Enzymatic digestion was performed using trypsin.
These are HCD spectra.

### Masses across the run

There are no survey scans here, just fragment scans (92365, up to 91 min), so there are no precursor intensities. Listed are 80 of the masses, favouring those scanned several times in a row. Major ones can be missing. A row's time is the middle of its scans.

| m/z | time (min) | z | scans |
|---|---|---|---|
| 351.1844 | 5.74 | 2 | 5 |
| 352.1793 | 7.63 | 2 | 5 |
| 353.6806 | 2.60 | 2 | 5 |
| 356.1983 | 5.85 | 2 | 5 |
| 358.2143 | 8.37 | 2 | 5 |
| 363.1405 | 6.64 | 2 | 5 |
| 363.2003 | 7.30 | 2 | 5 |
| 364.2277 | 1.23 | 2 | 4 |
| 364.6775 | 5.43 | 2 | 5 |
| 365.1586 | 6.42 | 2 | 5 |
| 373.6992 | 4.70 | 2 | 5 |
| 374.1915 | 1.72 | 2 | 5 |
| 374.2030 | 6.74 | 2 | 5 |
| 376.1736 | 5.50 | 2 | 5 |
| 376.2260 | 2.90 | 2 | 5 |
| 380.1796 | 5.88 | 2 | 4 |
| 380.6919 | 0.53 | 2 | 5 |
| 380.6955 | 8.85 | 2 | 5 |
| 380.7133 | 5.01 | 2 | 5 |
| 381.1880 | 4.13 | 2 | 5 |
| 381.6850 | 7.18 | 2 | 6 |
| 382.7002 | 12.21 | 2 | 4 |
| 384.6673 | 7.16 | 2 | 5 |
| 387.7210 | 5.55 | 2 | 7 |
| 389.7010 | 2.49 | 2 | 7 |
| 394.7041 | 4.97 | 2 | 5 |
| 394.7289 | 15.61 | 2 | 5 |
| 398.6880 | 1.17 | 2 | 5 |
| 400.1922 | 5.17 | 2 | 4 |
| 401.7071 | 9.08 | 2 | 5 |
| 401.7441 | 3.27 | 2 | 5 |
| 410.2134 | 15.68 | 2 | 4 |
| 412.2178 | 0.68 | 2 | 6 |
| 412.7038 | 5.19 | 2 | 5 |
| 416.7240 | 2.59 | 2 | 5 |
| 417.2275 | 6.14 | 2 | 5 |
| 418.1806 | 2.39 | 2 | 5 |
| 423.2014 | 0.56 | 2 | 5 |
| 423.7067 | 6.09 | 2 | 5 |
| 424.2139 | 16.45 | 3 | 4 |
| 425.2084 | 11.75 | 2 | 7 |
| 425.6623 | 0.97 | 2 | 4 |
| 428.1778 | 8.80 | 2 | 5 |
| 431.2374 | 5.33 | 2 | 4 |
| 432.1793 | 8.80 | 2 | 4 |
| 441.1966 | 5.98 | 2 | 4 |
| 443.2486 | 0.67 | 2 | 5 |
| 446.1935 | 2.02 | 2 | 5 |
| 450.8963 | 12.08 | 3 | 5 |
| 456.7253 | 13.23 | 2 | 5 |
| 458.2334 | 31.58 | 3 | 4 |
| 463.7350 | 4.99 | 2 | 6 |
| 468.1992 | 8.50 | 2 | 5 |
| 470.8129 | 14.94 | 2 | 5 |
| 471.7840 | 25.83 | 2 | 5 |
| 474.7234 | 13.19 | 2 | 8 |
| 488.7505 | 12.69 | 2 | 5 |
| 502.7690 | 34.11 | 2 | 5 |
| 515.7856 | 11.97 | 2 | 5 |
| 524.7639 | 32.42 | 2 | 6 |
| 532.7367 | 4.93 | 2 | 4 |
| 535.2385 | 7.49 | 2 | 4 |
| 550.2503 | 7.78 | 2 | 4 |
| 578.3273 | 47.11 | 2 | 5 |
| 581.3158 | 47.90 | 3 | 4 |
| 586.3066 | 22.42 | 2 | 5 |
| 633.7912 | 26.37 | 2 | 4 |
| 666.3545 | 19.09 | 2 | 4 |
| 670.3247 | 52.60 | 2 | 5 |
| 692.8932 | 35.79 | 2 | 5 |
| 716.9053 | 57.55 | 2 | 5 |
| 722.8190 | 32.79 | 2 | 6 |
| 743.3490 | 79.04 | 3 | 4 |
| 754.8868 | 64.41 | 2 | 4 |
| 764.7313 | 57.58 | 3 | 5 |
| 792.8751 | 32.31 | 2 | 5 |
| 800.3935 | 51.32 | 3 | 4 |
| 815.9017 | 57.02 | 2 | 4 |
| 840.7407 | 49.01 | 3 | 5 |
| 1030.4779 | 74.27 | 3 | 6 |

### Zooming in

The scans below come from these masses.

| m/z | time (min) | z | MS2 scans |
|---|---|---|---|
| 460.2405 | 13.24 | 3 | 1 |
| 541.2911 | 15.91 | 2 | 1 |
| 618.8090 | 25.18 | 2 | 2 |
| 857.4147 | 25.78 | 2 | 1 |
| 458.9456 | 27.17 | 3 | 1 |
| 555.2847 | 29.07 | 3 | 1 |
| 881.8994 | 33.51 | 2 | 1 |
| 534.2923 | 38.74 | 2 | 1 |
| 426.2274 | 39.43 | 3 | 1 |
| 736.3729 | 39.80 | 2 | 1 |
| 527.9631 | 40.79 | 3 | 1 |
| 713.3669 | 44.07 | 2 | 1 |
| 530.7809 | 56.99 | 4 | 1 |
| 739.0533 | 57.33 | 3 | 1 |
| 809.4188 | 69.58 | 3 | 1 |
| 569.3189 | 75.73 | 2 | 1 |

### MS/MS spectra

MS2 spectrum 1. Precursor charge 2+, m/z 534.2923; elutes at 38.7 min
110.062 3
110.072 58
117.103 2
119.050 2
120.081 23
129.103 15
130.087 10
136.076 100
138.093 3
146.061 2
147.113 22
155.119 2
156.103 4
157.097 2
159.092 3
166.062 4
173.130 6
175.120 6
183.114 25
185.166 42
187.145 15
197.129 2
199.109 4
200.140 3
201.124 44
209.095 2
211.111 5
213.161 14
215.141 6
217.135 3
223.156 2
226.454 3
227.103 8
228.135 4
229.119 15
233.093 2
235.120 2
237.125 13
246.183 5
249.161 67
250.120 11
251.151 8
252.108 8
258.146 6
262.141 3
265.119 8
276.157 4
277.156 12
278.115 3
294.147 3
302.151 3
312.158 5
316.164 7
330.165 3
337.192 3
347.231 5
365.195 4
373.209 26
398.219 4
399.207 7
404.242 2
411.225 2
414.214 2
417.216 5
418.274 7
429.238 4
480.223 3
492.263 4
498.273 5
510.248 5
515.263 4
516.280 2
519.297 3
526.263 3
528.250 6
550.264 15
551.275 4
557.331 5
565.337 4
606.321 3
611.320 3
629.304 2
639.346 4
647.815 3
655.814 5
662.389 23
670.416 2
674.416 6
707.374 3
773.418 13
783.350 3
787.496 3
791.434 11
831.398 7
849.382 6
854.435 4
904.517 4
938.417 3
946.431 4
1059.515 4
Interpretation: YIEPFATVK
Reliability: 0.99
Matched peaks: {"147.113": "y1", "246.183": "y2", "347.231": "y3", "565.337": "y5", "662.389": "y6", "791.434": "y7", "904.517": "y8", "277.156": "b2", "129.103": "y1-H2O", "130.087": "y1-NH3", "201.124": "y4-NH3++", "773.418": "y7-H2O", "249.161": "a2", "316.164": "int(PFA)", "417.216": "int(PFAT)", "120.081": "immonium F", "136.076": "immonium Y"}
Further peaks fit a co-eluting peptide: DKAPNLLPSDPYDR/3 at m/z 534.27, with y1 175.120, b5 526.263, y4 550.264, b6 639.346, y7 849.382

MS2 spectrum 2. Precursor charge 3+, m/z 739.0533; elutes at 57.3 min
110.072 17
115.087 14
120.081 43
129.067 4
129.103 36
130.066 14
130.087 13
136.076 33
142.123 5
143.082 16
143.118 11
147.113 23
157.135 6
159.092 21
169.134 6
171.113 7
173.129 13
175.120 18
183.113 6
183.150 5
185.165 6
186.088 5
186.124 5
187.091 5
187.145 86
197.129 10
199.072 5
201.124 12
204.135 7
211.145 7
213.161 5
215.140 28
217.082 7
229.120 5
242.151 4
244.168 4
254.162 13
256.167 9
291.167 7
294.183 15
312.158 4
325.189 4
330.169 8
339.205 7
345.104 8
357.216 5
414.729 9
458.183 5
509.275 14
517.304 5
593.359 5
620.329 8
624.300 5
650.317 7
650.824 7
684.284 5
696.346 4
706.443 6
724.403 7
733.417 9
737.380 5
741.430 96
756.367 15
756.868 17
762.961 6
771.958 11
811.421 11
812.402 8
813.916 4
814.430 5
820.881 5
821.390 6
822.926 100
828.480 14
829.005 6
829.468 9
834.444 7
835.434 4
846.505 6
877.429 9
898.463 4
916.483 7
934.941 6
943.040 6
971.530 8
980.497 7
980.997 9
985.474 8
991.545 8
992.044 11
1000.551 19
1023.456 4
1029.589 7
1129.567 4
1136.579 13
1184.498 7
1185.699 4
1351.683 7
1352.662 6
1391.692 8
Interpretation: AALTVDPRPPEFSPLDSGAFK
Reliability: 0.99
Matched peaks: {"147.113": "y1", "294.183": "y2", "183.113": "y3++", "509.275": "y5", "624.300": "y6", "737.380": "y7", "834.444": "y8", "1391.692": "y13", "696.346": "y13++", "822.926": "y15++", "980.497": "y18++", "143.082": "b2", "256.167": "b3", "357.216": "b4", "129.103": "y1-H2O", "130.087": "y1-NH3", "813.916": "y15-H2O++", "339.205": "b4-H2O", "115.087": "a2", "312.158": "int(VDP)", "120.081": "immonium F", "980.997": "y18++ M+1"}

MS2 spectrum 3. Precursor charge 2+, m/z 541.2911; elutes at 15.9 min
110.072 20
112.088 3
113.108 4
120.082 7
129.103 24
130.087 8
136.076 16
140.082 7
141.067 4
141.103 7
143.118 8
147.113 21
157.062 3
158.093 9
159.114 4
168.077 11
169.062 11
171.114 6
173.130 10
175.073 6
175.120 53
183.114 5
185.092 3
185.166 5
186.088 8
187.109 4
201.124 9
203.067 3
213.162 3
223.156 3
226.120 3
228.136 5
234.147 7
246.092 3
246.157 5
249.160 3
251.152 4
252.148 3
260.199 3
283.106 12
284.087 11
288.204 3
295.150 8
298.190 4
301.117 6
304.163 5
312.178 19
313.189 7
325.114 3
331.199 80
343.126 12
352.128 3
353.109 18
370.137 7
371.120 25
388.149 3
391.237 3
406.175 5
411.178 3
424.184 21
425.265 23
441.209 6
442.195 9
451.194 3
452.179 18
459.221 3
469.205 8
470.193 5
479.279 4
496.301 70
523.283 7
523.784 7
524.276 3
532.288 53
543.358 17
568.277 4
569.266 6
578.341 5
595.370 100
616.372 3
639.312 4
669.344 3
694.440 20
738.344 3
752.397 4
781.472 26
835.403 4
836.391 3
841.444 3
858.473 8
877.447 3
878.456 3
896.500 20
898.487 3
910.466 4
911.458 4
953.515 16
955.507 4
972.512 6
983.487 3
Interpretation: QGDSVVALHR
Reliability: 0.99
Matched peaks: {"175.120": "y1", "312.178": "y2", "425.265": "y3", "496.301": "y4", "595.370": "y5", "298.190": "y5++", "694.440": "y6", "781.472": "y7", "391.237": "y7++", "896.500": "y8", "953.515": "y9", "186.088": "b2", "301.117": "b3", "388.149": "b4", "295.150": "y2-NH3", "479.279": "y4-NH3", "578.341": "y5-NH3", "168.077": "b2-H2O", "169.062": "b2-NH3", "283.106": "b3-H2O", "284.087": "b3-NH3", "370.137": "b4-H2O", "371.120": "b4-NH3", "469.205": "b5-H2O", "470.193": "b5-NH3", "568.277": "b6-H2O", "639.312": "b7-H2O", "752.397": "b8-H2O", "158.093": "a2", "532.288": "parent-H2O++", "143.118": "int(VA-CO)", "159.114": "int(SV-CO)", "171.114": "int(VA)", "175.073": "int(DS-CO)", "187.109": "int(SV)", "203.067": "int(DS)", "223.156": "int(LH-CO)", "251.152": "int(LH)", "110.072": "immonium H", "112.088": "immonium R-NH3"}

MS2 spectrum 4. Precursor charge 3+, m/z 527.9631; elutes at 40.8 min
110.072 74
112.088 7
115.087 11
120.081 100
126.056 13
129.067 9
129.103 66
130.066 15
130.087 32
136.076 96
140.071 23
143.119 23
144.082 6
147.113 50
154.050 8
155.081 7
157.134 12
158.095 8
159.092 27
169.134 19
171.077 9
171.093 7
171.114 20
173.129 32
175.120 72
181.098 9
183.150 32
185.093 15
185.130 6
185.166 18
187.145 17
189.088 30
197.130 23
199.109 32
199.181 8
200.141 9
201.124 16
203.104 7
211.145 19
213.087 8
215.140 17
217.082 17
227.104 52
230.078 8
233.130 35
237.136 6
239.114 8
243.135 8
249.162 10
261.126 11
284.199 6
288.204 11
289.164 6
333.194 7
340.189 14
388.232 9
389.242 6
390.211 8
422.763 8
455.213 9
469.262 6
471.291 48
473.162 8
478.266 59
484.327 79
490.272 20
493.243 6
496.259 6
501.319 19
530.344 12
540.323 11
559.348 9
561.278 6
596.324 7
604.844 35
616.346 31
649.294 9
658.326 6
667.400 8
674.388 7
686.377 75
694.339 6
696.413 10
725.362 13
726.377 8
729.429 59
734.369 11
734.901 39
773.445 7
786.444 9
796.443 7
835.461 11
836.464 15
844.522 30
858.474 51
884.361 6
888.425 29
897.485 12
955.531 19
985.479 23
Interpretation: LPYENLRPDPVLR
Reliability: 0.98
Matched peaks: {"175.120": "y1", "288.204": "y2", "484.327": "y4", "696.413": "y6", "540.323": "y9++", "604.844": "y10++", "686.377": "y11++", "734.901": "y12++", "490.272": "y12+++", "211.145": "b2", "158.095": "y1-NH3", "596.324": "y10-NH3++", "183.150": "a2", "112.088": "immonium R-NH3", "136.076": "immonium Y"}
Further peaks fit a co-eluting peptide: VPELDLVNR/2 at m/z 527.80, with b2 197.130, y2 289.164, y3 388.232, y4 501.319, y5 616.346, y6 729.429, y7 858.474, y8 955.531

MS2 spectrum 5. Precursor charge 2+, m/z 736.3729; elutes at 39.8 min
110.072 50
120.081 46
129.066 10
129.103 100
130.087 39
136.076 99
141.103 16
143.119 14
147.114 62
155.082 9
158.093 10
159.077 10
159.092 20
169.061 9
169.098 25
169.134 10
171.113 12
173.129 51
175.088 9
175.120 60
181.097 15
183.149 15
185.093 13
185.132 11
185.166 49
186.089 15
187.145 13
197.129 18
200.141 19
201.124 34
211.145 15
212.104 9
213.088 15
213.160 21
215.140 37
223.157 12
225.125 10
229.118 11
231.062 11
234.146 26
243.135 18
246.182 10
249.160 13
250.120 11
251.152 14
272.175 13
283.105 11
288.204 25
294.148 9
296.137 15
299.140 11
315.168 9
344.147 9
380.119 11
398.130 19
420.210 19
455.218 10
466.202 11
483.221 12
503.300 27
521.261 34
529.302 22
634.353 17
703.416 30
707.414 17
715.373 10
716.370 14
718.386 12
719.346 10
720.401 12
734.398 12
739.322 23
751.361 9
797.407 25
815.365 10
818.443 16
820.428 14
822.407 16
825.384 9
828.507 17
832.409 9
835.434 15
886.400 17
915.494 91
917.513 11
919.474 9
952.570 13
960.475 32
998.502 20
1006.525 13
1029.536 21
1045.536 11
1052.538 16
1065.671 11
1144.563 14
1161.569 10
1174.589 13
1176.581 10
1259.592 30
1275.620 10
Interpretation: VLDDNPDSISAAVR
Reliability: 0.99
Matched peaks: {"175.120": "y1", "503.300": "y5", "703.416": "y7", "818.443": "y8", "915.494": "y9", "1029.536": "y10", "1144.563": "y11", "1259.592": "y12", "213.160": "b2", "158.093": "y1-NH3", "185.166": "a2"}

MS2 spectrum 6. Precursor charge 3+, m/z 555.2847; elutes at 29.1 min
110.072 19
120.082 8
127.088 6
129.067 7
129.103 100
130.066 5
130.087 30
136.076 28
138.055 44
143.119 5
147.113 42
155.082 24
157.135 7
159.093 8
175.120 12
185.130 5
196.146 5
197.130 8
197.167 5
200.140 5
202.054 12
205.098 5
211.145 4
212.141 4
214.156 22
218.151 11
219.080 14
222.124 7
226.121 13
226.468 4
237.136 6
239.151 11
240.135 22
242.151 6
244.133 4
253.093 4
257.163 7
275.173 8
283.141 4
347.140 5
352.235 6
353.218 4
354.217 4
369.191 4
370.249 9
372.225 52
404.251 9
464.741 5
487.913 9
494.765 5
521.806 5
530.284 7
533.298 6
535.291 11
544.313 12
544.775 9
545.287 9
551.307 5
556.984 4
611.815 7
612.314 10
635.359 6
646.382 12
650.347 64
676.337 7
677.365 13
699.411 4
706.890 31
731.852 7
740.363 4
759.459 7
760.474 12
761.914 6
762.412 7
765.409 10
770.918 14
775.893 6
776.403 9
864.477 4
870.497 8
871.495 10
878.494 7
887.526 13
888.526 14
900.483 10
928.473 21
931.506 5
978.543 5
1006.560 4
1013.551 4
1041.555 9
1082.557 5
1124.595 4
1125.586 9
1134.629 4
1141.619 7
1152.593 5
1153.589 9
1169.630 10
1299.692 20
Interpretation: LAQEYAAAASEDLRR
Reliability: 0.90
Matched peaks: {"175.120": "y1", "494.765": "y9++", "530.284": "y10++", "611.815": "y11++", "740.363": "y13++", "775.893": "y14++", "185.130": "b2", "676.337": "b6", "1041.555": "y10-H2O", "731.852": "y13-NH3++", "157.135": "a2", "136.076": "immonium Y", "612.314": "y11++ M+1"}

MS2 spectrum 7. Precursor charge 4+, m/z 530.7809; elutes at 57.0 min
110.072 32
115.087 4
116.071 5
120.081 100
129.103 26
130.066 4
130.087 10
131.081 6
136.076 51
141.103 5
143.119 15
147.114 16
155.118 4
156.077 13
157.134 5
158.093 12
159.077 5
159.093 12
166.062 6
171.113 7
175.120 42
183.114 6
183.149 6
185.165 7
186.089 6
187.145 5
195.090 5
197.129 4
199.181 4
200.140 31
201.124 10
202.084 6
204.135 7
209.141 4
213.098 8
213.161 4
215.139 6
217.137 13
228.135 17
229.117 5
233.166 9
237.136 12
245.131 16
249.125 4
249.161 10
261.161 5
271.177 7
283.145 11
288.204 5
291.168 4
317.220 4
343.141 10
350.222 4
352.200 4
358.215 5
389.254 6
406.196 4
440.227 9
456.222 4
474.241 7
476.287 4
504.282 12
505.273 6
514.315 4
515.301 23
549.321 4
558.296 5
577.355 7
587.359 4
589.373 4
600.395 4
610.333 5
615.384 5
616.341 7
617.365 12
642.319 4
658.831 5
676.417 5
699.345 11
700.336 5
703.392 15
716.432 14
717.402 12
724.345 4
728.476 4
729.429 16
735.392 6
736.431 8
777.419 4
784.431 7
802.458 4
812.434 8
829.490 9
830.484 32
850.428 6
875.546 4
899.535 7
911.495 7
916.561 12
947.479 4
Interpretation: not identified

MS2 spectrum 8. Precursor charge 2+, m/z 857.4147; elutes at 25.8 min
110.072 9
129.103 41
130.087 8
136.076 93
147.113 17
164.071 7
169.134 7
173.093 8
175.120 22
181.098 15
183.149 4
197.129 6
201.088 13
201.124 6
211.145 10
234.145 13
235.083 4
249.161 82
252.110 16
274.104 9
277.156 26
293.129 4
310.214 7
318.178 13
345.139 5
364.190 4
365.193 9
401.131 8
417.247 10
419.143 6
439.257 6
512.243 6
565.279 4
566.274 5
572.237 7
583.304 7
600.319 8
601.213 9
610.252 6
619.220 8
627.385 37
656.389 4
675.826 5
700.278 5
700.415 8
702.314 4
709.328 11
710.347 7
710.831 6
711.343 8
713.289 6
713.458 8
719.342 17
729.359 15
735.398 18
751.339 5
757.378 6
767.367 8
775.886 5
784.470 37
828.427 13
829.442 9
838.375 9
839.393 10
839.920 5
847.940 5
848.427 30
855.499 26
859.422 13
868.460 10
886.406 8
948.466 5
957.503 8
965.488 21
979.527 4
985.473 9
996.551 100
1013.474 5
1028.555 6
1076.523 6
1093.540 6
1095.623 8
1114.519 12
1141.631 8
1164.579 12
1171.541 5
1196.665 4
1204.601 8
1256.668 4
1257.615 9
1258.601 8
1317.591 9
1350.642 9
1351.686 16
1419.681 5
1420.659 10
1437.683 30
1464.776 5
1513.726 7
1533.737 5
Interpretation: AESDDTVPDAPLRAEK
Reliability: 0.45
Not ruled out: AESDDTVPDAPIRAEK (0.45)
Mass alone cannot separate the I and L versions.
Matched peaks (first sequence): {"147.113": "y1", "784.470": "y7", "996.551": "y9", "1095.623": "y10", "1196.665": "y11", "757.378": "y14++", "201.088": "b2", "619.220": "b6", "129.103": "y1-H2O", "130.087": "y1-NH3", "979.527": "y9-NH3", "601.213": "b6-H2O", "700.278": "b7-H2O", "173.093": "a2", "419.143": "int(SDDT)"}

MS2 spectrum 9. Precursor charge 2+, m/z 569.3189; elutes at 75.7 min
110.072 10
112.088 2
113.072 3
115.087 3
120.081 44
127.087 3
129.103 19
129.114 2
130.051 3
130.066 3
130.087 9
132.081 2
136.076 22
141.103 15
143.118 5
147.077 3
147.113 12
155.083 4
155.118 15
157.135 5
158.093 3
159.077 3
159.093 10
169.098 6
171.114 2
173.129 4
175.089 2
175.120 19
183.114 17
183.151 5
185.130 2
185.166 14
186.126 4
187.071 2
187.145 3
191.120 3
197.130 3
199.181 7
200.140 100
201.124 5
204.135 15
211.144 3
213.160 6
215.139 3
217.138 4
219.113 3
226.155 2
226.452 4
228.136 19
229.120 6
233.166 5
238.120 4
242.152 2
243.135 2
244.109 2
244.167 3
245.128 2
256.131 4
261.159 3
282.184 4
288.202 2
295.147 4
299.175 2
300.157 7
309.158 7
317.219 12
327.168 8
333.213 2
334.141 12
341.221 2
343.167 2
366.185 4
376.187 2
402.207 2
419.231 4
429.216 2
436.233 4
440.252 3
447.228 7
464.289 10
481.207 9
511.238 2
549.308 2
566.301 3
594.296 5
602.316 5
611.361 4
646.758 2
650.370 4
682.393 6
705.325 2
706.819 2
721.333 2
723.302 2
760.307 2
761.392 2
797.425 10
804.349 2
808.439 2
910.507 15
Interpretation: NILDAFFLGK
Reliability: 0.99
Matched peaks: {"147.113": "y1", "204.135": "y2", "317.219": "y3", "464.289": "y4", "611.361": "y5", "682.393": "y6", "797.425": "y7", "910.507": "y8", "228.136": "b2", "341.221": "b3", "129.103": "y1-H2O", "130.087": "y1-NH3", "186.126": "y2-H2O", "200.140": "a2", "300.157": "int(LDA)", "334.141": "int(DAF)", "366.185": "int(AFF)", "447.228": "int(LDAF)", "481.207": "int(DAFF)", "120.081": "immonium F"}

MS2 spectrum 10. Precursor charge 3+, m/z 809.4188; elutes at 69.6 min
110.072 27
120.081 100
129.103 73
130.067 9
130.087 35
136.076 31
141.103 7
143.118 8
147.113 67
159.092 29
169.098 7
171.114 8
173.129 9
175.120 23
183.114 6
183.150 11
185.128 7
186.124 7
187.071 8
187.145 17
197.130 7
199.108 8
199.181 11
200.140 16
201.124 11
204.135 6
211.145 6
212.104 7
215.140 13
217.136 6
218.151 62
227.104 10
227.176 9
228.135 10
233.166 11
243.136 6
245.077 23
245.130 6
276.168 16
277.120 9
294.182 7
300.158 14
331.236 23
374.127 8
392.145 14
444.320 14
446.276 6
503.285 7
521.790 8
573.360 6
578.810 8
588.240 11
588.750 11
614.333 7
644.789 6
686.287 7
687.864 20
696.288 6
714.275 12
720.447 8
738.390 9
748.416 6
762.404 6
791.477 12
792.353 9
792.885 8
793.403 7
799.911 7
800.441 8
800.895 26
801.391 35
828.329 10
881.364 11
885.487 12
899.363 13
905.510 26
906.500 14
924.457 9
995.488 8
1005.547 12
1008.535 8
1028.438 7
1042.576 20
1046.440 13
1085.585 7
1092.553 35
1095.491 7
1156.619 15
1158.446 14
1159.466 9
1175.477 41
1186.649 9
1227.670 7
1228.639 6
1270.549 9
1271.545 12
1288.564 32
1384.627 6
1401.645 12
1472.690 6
Interpretation: KKEELFEMVSIPAWFTVDTR
Reliability: 0.80
Matched peaks: {"175.120": "y1", "276.168": "y2", "924.457": "y7", "1092.553": "y9", "129.103": "b2++", "687.864": "y12-NH3++", "120.081": "immonium F", "159.092": "immonium W"}

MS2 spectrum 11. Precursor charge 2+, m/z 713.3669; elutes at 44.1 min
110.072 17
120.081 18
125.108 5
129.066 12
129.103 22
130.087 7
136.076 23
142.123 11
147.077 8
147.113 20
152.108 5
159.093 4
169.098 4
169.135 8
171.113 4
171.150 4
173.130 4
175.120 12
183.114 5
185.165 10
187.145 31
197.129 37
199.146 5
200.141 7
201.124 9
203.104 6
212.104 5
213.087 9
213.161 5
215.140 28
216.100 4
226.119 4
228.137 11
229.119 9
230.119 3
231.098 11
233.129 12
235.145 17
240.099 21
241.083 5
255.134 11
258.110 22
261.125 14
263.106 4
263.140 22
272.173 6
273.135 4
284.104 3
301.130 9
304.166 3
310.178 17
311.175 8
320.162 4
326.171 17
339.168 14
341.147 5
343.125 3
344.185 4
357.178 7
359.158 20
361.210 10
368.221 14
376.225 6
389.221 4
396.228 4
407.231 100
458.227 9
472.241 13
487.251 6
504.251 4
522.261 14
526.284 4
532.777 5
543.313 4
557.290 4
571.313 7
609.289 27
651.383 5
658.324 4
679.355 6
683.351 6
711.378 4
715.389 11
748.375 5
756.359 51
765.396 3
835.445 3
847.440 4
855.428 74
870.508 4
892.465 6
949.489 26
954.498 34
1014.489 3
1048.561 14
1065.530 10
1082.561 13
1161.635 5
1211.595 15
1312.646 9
Interpretation: LTEQVVFSDPYK
Reliability: 0.99
Matched peaks: {"147.113": "y1", "310.178": "y2", "407.231": "y3", "522.261": "y4", "609.289": "y5", "756.359": "y6", "855.428": "y7", "954.498": "y8", "1082.561": "y9", "1211.595": "y10", "1312.646": "y11", "215.140": "b2", "344.185": "b3", "472.241": "b4", "571.313": "b5", "129.103": "y1-H2O", "130.087": "y1-NH3", "389.221": "y3-H2O", "504.251": "y4-H2O", "1065.530": "y9-NH3", "532.777": "y9-H2O++", "197.129": "b2-H2O", "326.171": "b3-H2O", "187.145": "a2", "543.313": "a5", "171.150": "int(VV-CO)", "199.146": "int(VV)", "200.141": "int(QV-CO)", "203.104": "int(TE-CO)", "213.087": "int(DP)", "228.137": "int(QV)", "231.098": "int(TE)", "233.129": "int(PY-CO)", "240.099": "int(EQ-H2O)", "258.110": "int(EQ)", "261.125": "int(PY)", "339.168": "int(EQV-H2O)", "341.147": "int(TEQ-H2O)", "357.178": "int(EQV)", "359.158": "int(TEQ)", "458.227": "int(TEQV)", "120.081": "immonium F", "136.076": "immonium Y"}
Further peaks fit a co-eluting peptide: YVIVGGGVAAGYAAR/2 at m/z 712.39, with y1 175.120, b2 263.140, b3 376.225, y7 679.355, y9 835.445, y10 892.465, y11 949.489, y12 1048.561, y13 1161.635

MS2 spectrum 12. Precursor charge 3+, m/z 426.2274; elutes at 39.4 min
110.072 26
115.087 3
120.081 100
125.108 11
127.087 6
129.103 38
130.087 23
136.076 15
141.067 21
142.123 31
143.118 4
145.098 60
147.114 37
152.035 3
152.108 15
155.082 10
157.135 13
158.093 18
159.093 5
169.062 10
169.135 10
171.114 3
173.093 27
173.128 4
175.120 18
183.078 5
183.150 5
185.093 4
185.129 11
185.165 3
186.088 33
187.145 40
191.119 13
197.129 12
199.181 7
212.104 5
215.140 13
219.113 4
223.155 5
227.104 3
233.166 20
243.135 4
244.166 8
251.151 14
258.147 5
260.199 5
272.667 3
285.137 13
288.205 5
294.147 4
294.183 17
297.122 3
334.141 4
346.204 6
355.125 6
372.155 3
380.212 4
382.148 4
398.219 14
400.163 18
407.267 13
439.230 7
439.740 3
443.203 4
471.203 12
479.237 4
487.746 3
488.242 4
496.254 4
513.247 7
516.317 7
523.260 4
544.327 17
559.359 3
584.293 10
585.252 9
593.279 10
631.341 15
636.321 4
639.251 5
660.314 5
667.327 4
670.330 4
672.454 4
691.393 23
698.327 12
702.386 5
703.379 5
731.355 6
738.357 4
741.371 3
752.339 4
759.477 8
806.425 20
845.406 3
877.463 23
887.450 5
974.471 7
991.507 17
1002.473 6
Interpretation: LTANADFHLFK
Reliability: 0.99
Matched peaks: {"147.114": "y1", "294.183": "y2", "407.267": "y3", "544.327": "y4", "272.667": "y4++", "691.393": "y5", "346.204": "y5++", "806.425": "y6", "877.463": "y7", "439.230": "y7++", "991.507": "y8", "496.254": "y8++", "215.140": "b2", "129.103": "y1-H2O", "130.087": "y1-NH3", "974.471": "y8-NH3", "487.746": "y8-NH3++", "523.260": "y9-NH3++", "197.129": "b2-H2O", "187.145": "a2", "334.141": "int(ADF)", "372.155": "int(ANAD)", "398.219": "int(FHL)", "400.163": "int(DFH)", "471.203": "int(ADFH)", "513.247": "int(DFHL)", "110.072": "immonium H", "120.081": "immonium F"}

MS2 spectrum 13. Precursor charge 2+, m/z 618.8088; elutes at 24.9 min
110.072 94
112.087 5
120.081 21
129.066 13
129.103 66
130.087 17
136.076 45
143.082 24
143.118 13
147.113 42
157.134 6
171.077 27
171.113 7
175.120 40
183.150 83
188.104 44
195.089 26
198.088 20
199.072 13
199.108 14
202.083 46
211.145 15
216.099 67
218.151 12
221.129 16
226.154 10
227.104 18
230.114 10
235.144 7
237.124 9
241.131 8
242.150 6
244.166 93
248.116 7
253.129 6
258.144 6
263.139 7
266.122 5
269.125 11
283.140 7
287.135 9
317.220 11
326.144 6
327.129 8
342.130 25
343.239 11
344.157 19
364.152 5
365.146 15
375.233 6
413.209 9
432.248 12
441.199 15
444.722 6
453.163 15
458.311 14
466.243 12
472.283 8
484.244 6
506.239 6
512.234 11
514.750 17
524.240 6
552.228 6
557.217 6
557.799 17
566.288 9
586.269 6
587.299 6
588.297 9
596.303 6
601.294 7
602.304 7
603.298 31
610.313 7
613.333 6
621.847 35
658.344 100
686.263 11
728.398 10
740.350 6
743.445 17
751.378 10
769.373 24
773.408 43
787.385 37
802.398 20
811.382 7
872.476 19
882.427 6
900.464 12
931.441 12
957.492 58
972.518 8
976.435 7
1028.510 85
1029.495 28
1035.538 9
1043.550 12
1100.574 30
Interpretation: SNYVGLHSFGR
Reliability: 0.99
Matched peaks: {"175.120": "y1", "466.243": "y4", "603.298": "y5", "773.408": "y7", "872.476": "y8", "1035.538": "y9", "202.083": "b2", "365.146": "b3", "586.269": "y5-NH3", "566.288": "y10-H2O++", "110.072": "immonium H", "112.087": "immonium R-NH3", "120.081": "immonium F", "136.076": "immonium Y"}

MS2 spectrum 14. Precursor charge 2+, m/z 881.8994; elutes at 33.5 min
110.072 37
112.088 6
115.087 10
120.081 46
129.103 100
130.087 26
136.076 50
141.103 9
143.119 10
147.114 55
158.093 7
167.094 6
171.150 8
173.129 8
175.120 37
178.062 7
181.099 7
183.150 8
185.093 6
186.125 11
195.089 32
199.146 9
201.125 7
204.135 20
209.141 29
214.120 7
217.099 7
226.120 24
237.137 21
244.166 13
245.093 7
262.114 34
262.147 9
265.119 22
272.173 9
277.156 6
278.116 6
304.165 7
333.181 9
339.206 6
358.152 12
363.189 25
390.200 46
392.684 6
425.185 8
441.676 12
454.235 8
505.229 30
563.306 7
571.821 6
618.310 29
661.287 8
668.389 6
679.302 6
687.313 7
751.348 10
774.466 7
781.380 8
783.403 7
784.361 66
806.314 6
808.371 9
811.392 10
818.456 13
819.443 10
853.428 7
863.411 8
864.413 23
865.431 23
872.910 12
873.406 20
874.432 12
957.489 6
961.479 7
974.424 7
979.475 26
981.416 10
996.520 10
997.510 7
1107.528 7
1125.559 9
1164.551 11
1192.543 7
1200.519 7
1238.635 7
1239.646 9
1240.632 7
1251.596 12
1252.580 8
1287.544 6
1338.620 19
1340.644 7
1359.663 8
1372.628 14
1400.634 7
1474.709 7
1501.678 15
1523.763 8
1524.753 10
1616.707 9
Interpretation: FNYSSGQPAPESITDK + a sodium ion in place of a proton (+21.982 Da) (site open)
Reliability: 0.90
Matched peaks: {"147.114": "y1", "363.189": "y3", "563.306": "y5", "811.392": "y7", "979.475": "y9", "1107.528": "y10", "1164.551": "y11", "1251.596": "y12", "1338.620": "y13", "751.348": "y14++", "808.371": "y15++", "262.114": "b2", "425.185": "b3", "1200.519": "b11", "1287.544": "b12", "1400.634": "b13", "1501.678": "b14", "1616.707": "b15", "129.103": "y1-H2O", "130.087": "y1-NH3", "864.413": "y8-H2O", "961.479": "y9-H2O", "661.287": "y13-NH3++", "245.093": "b2-NH3", "1372.628": "a13", "872.910": "parent-H2O++", "873.406": "parent-NH3++", "120.081": "immonium F", "136.076": "immonium Y"}

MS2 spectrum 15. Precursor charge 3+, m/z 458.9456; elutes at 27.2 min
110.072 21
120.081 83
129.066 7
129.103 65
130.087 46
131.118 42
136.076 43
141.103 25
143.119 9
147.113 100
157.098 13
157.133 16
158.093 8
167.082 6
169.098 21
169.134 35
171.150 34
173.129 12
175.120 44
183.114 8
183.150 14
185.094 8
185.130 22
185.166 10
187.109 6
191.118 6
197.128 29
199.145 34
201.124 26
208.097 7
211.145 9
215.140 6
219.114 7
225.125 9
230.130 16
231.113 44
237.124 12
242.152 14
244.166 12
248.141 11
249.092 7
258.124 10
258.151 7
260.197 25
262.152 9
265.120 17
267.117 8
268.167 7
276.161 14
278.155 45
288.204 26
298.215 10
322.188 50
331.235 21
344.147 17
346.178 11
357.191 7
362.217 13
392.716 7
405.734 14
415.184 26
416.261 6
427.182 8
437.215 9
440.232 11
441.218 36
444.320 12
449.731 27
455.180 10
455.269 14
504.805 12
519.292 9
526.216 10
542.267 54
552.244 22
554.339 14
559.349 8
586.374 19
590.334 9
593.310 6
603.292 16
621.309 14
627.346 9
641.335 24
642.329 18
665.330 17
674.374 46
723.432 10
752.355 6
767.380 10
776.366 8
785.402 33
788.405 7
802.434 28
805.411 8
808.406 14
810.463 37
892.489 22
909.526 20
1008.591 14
Interpretation: APVVVVSHQAVLR
Reliability: 0.99
Matched peaks: {"175.120": "y1", "288.204": "y2", "586.374": "y5", "723.432": "y6", "362.217": "y6++", "810.463": "y7", "405.734": "y7++", "909.526": "y8", "455.269": "y8++", "1008.591": "y9", "504.805": "y9++", "554.339": "y10++", "169.098": "b2", "268.167": "b3", "158.093": "y1-NH3", "892.489": "y8-NH3", "141.103": "a2", "110.072": "immonium H"}

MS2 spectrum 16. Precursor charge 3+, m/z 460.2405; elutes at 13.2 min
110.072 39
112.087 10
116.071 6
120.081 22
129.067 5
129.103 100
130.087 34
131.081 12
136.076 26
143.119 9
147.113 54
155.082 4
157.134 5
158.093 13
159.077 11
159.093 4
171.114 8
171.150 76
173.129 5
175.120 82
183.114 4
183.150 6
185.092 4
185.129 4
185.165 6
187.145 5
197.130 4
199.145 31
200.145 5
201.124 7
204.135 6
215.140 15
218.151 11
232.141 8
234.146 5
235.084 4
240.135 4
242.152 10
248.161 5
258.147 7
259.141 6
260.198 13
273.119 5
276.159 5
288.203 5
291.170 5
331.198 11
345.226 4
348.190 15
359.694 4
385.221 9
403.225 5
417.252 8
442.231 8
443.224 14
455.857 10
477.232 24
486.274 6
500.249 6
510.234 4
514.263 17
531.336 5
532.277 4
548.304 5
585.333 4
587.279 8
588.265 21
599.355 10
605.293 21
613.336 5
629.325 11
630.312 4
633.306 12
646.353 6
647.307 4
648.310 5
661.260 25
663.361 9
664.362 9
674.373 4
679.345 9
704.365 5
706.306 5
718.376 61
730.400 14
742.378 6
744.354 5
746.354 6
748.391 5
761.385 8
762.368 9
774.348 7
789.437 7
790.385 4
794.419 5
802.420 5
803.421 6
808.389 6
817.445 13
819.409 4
Interpretation: no peptide assigned
Some peaks fit a peptide that may have been co-isolated: VVLQEGSGK/2 at m/z 458.76, with y1 147.113, b2 199.145, y2 204.135, y4 348.190, y5 477.232, y6 605.293, y7 718.376, y8 817.445

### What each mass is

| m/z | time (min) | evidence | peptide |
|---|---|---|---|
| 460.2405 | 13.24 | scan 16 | not assigned |
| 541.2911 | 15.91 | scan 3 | QGDSVVALHR |
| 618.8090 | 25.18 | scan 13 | SNYVGLHSFGR |
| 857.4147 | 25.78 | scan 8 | AESDDTVPDAPLRAEK (I or L uncertain) |
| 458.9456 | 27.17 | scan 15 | APVVVVSHQAVLR |
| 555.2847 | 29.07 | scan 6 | LAQEYAAAASEDLRR |
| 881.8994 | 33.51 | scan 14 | FNYSSGQPAPESITDK plus a sodium ion in place of a proton (+21.982 Da), site not determined |
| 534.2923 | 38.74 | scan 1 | YIEPFATVK |
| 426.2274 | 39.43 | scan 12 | LTANADFHLFK |
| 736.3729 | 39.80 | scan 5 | VLDDNPDSISAAVR |
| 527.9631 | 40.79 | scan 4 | LPYENLRPDPVLR |
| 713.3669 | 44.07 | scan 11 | LTEQVVFSDPYK |
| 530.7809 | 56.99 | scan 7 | not assigned |
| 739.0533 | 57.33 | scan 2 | AALTVDPRPPEFSPLDSGAFK |
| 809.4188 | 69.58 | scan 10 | KKEELFEMVSIPAWFTVDTR (uncertain) |
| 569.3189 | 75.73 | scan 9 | NILDAFFLGK |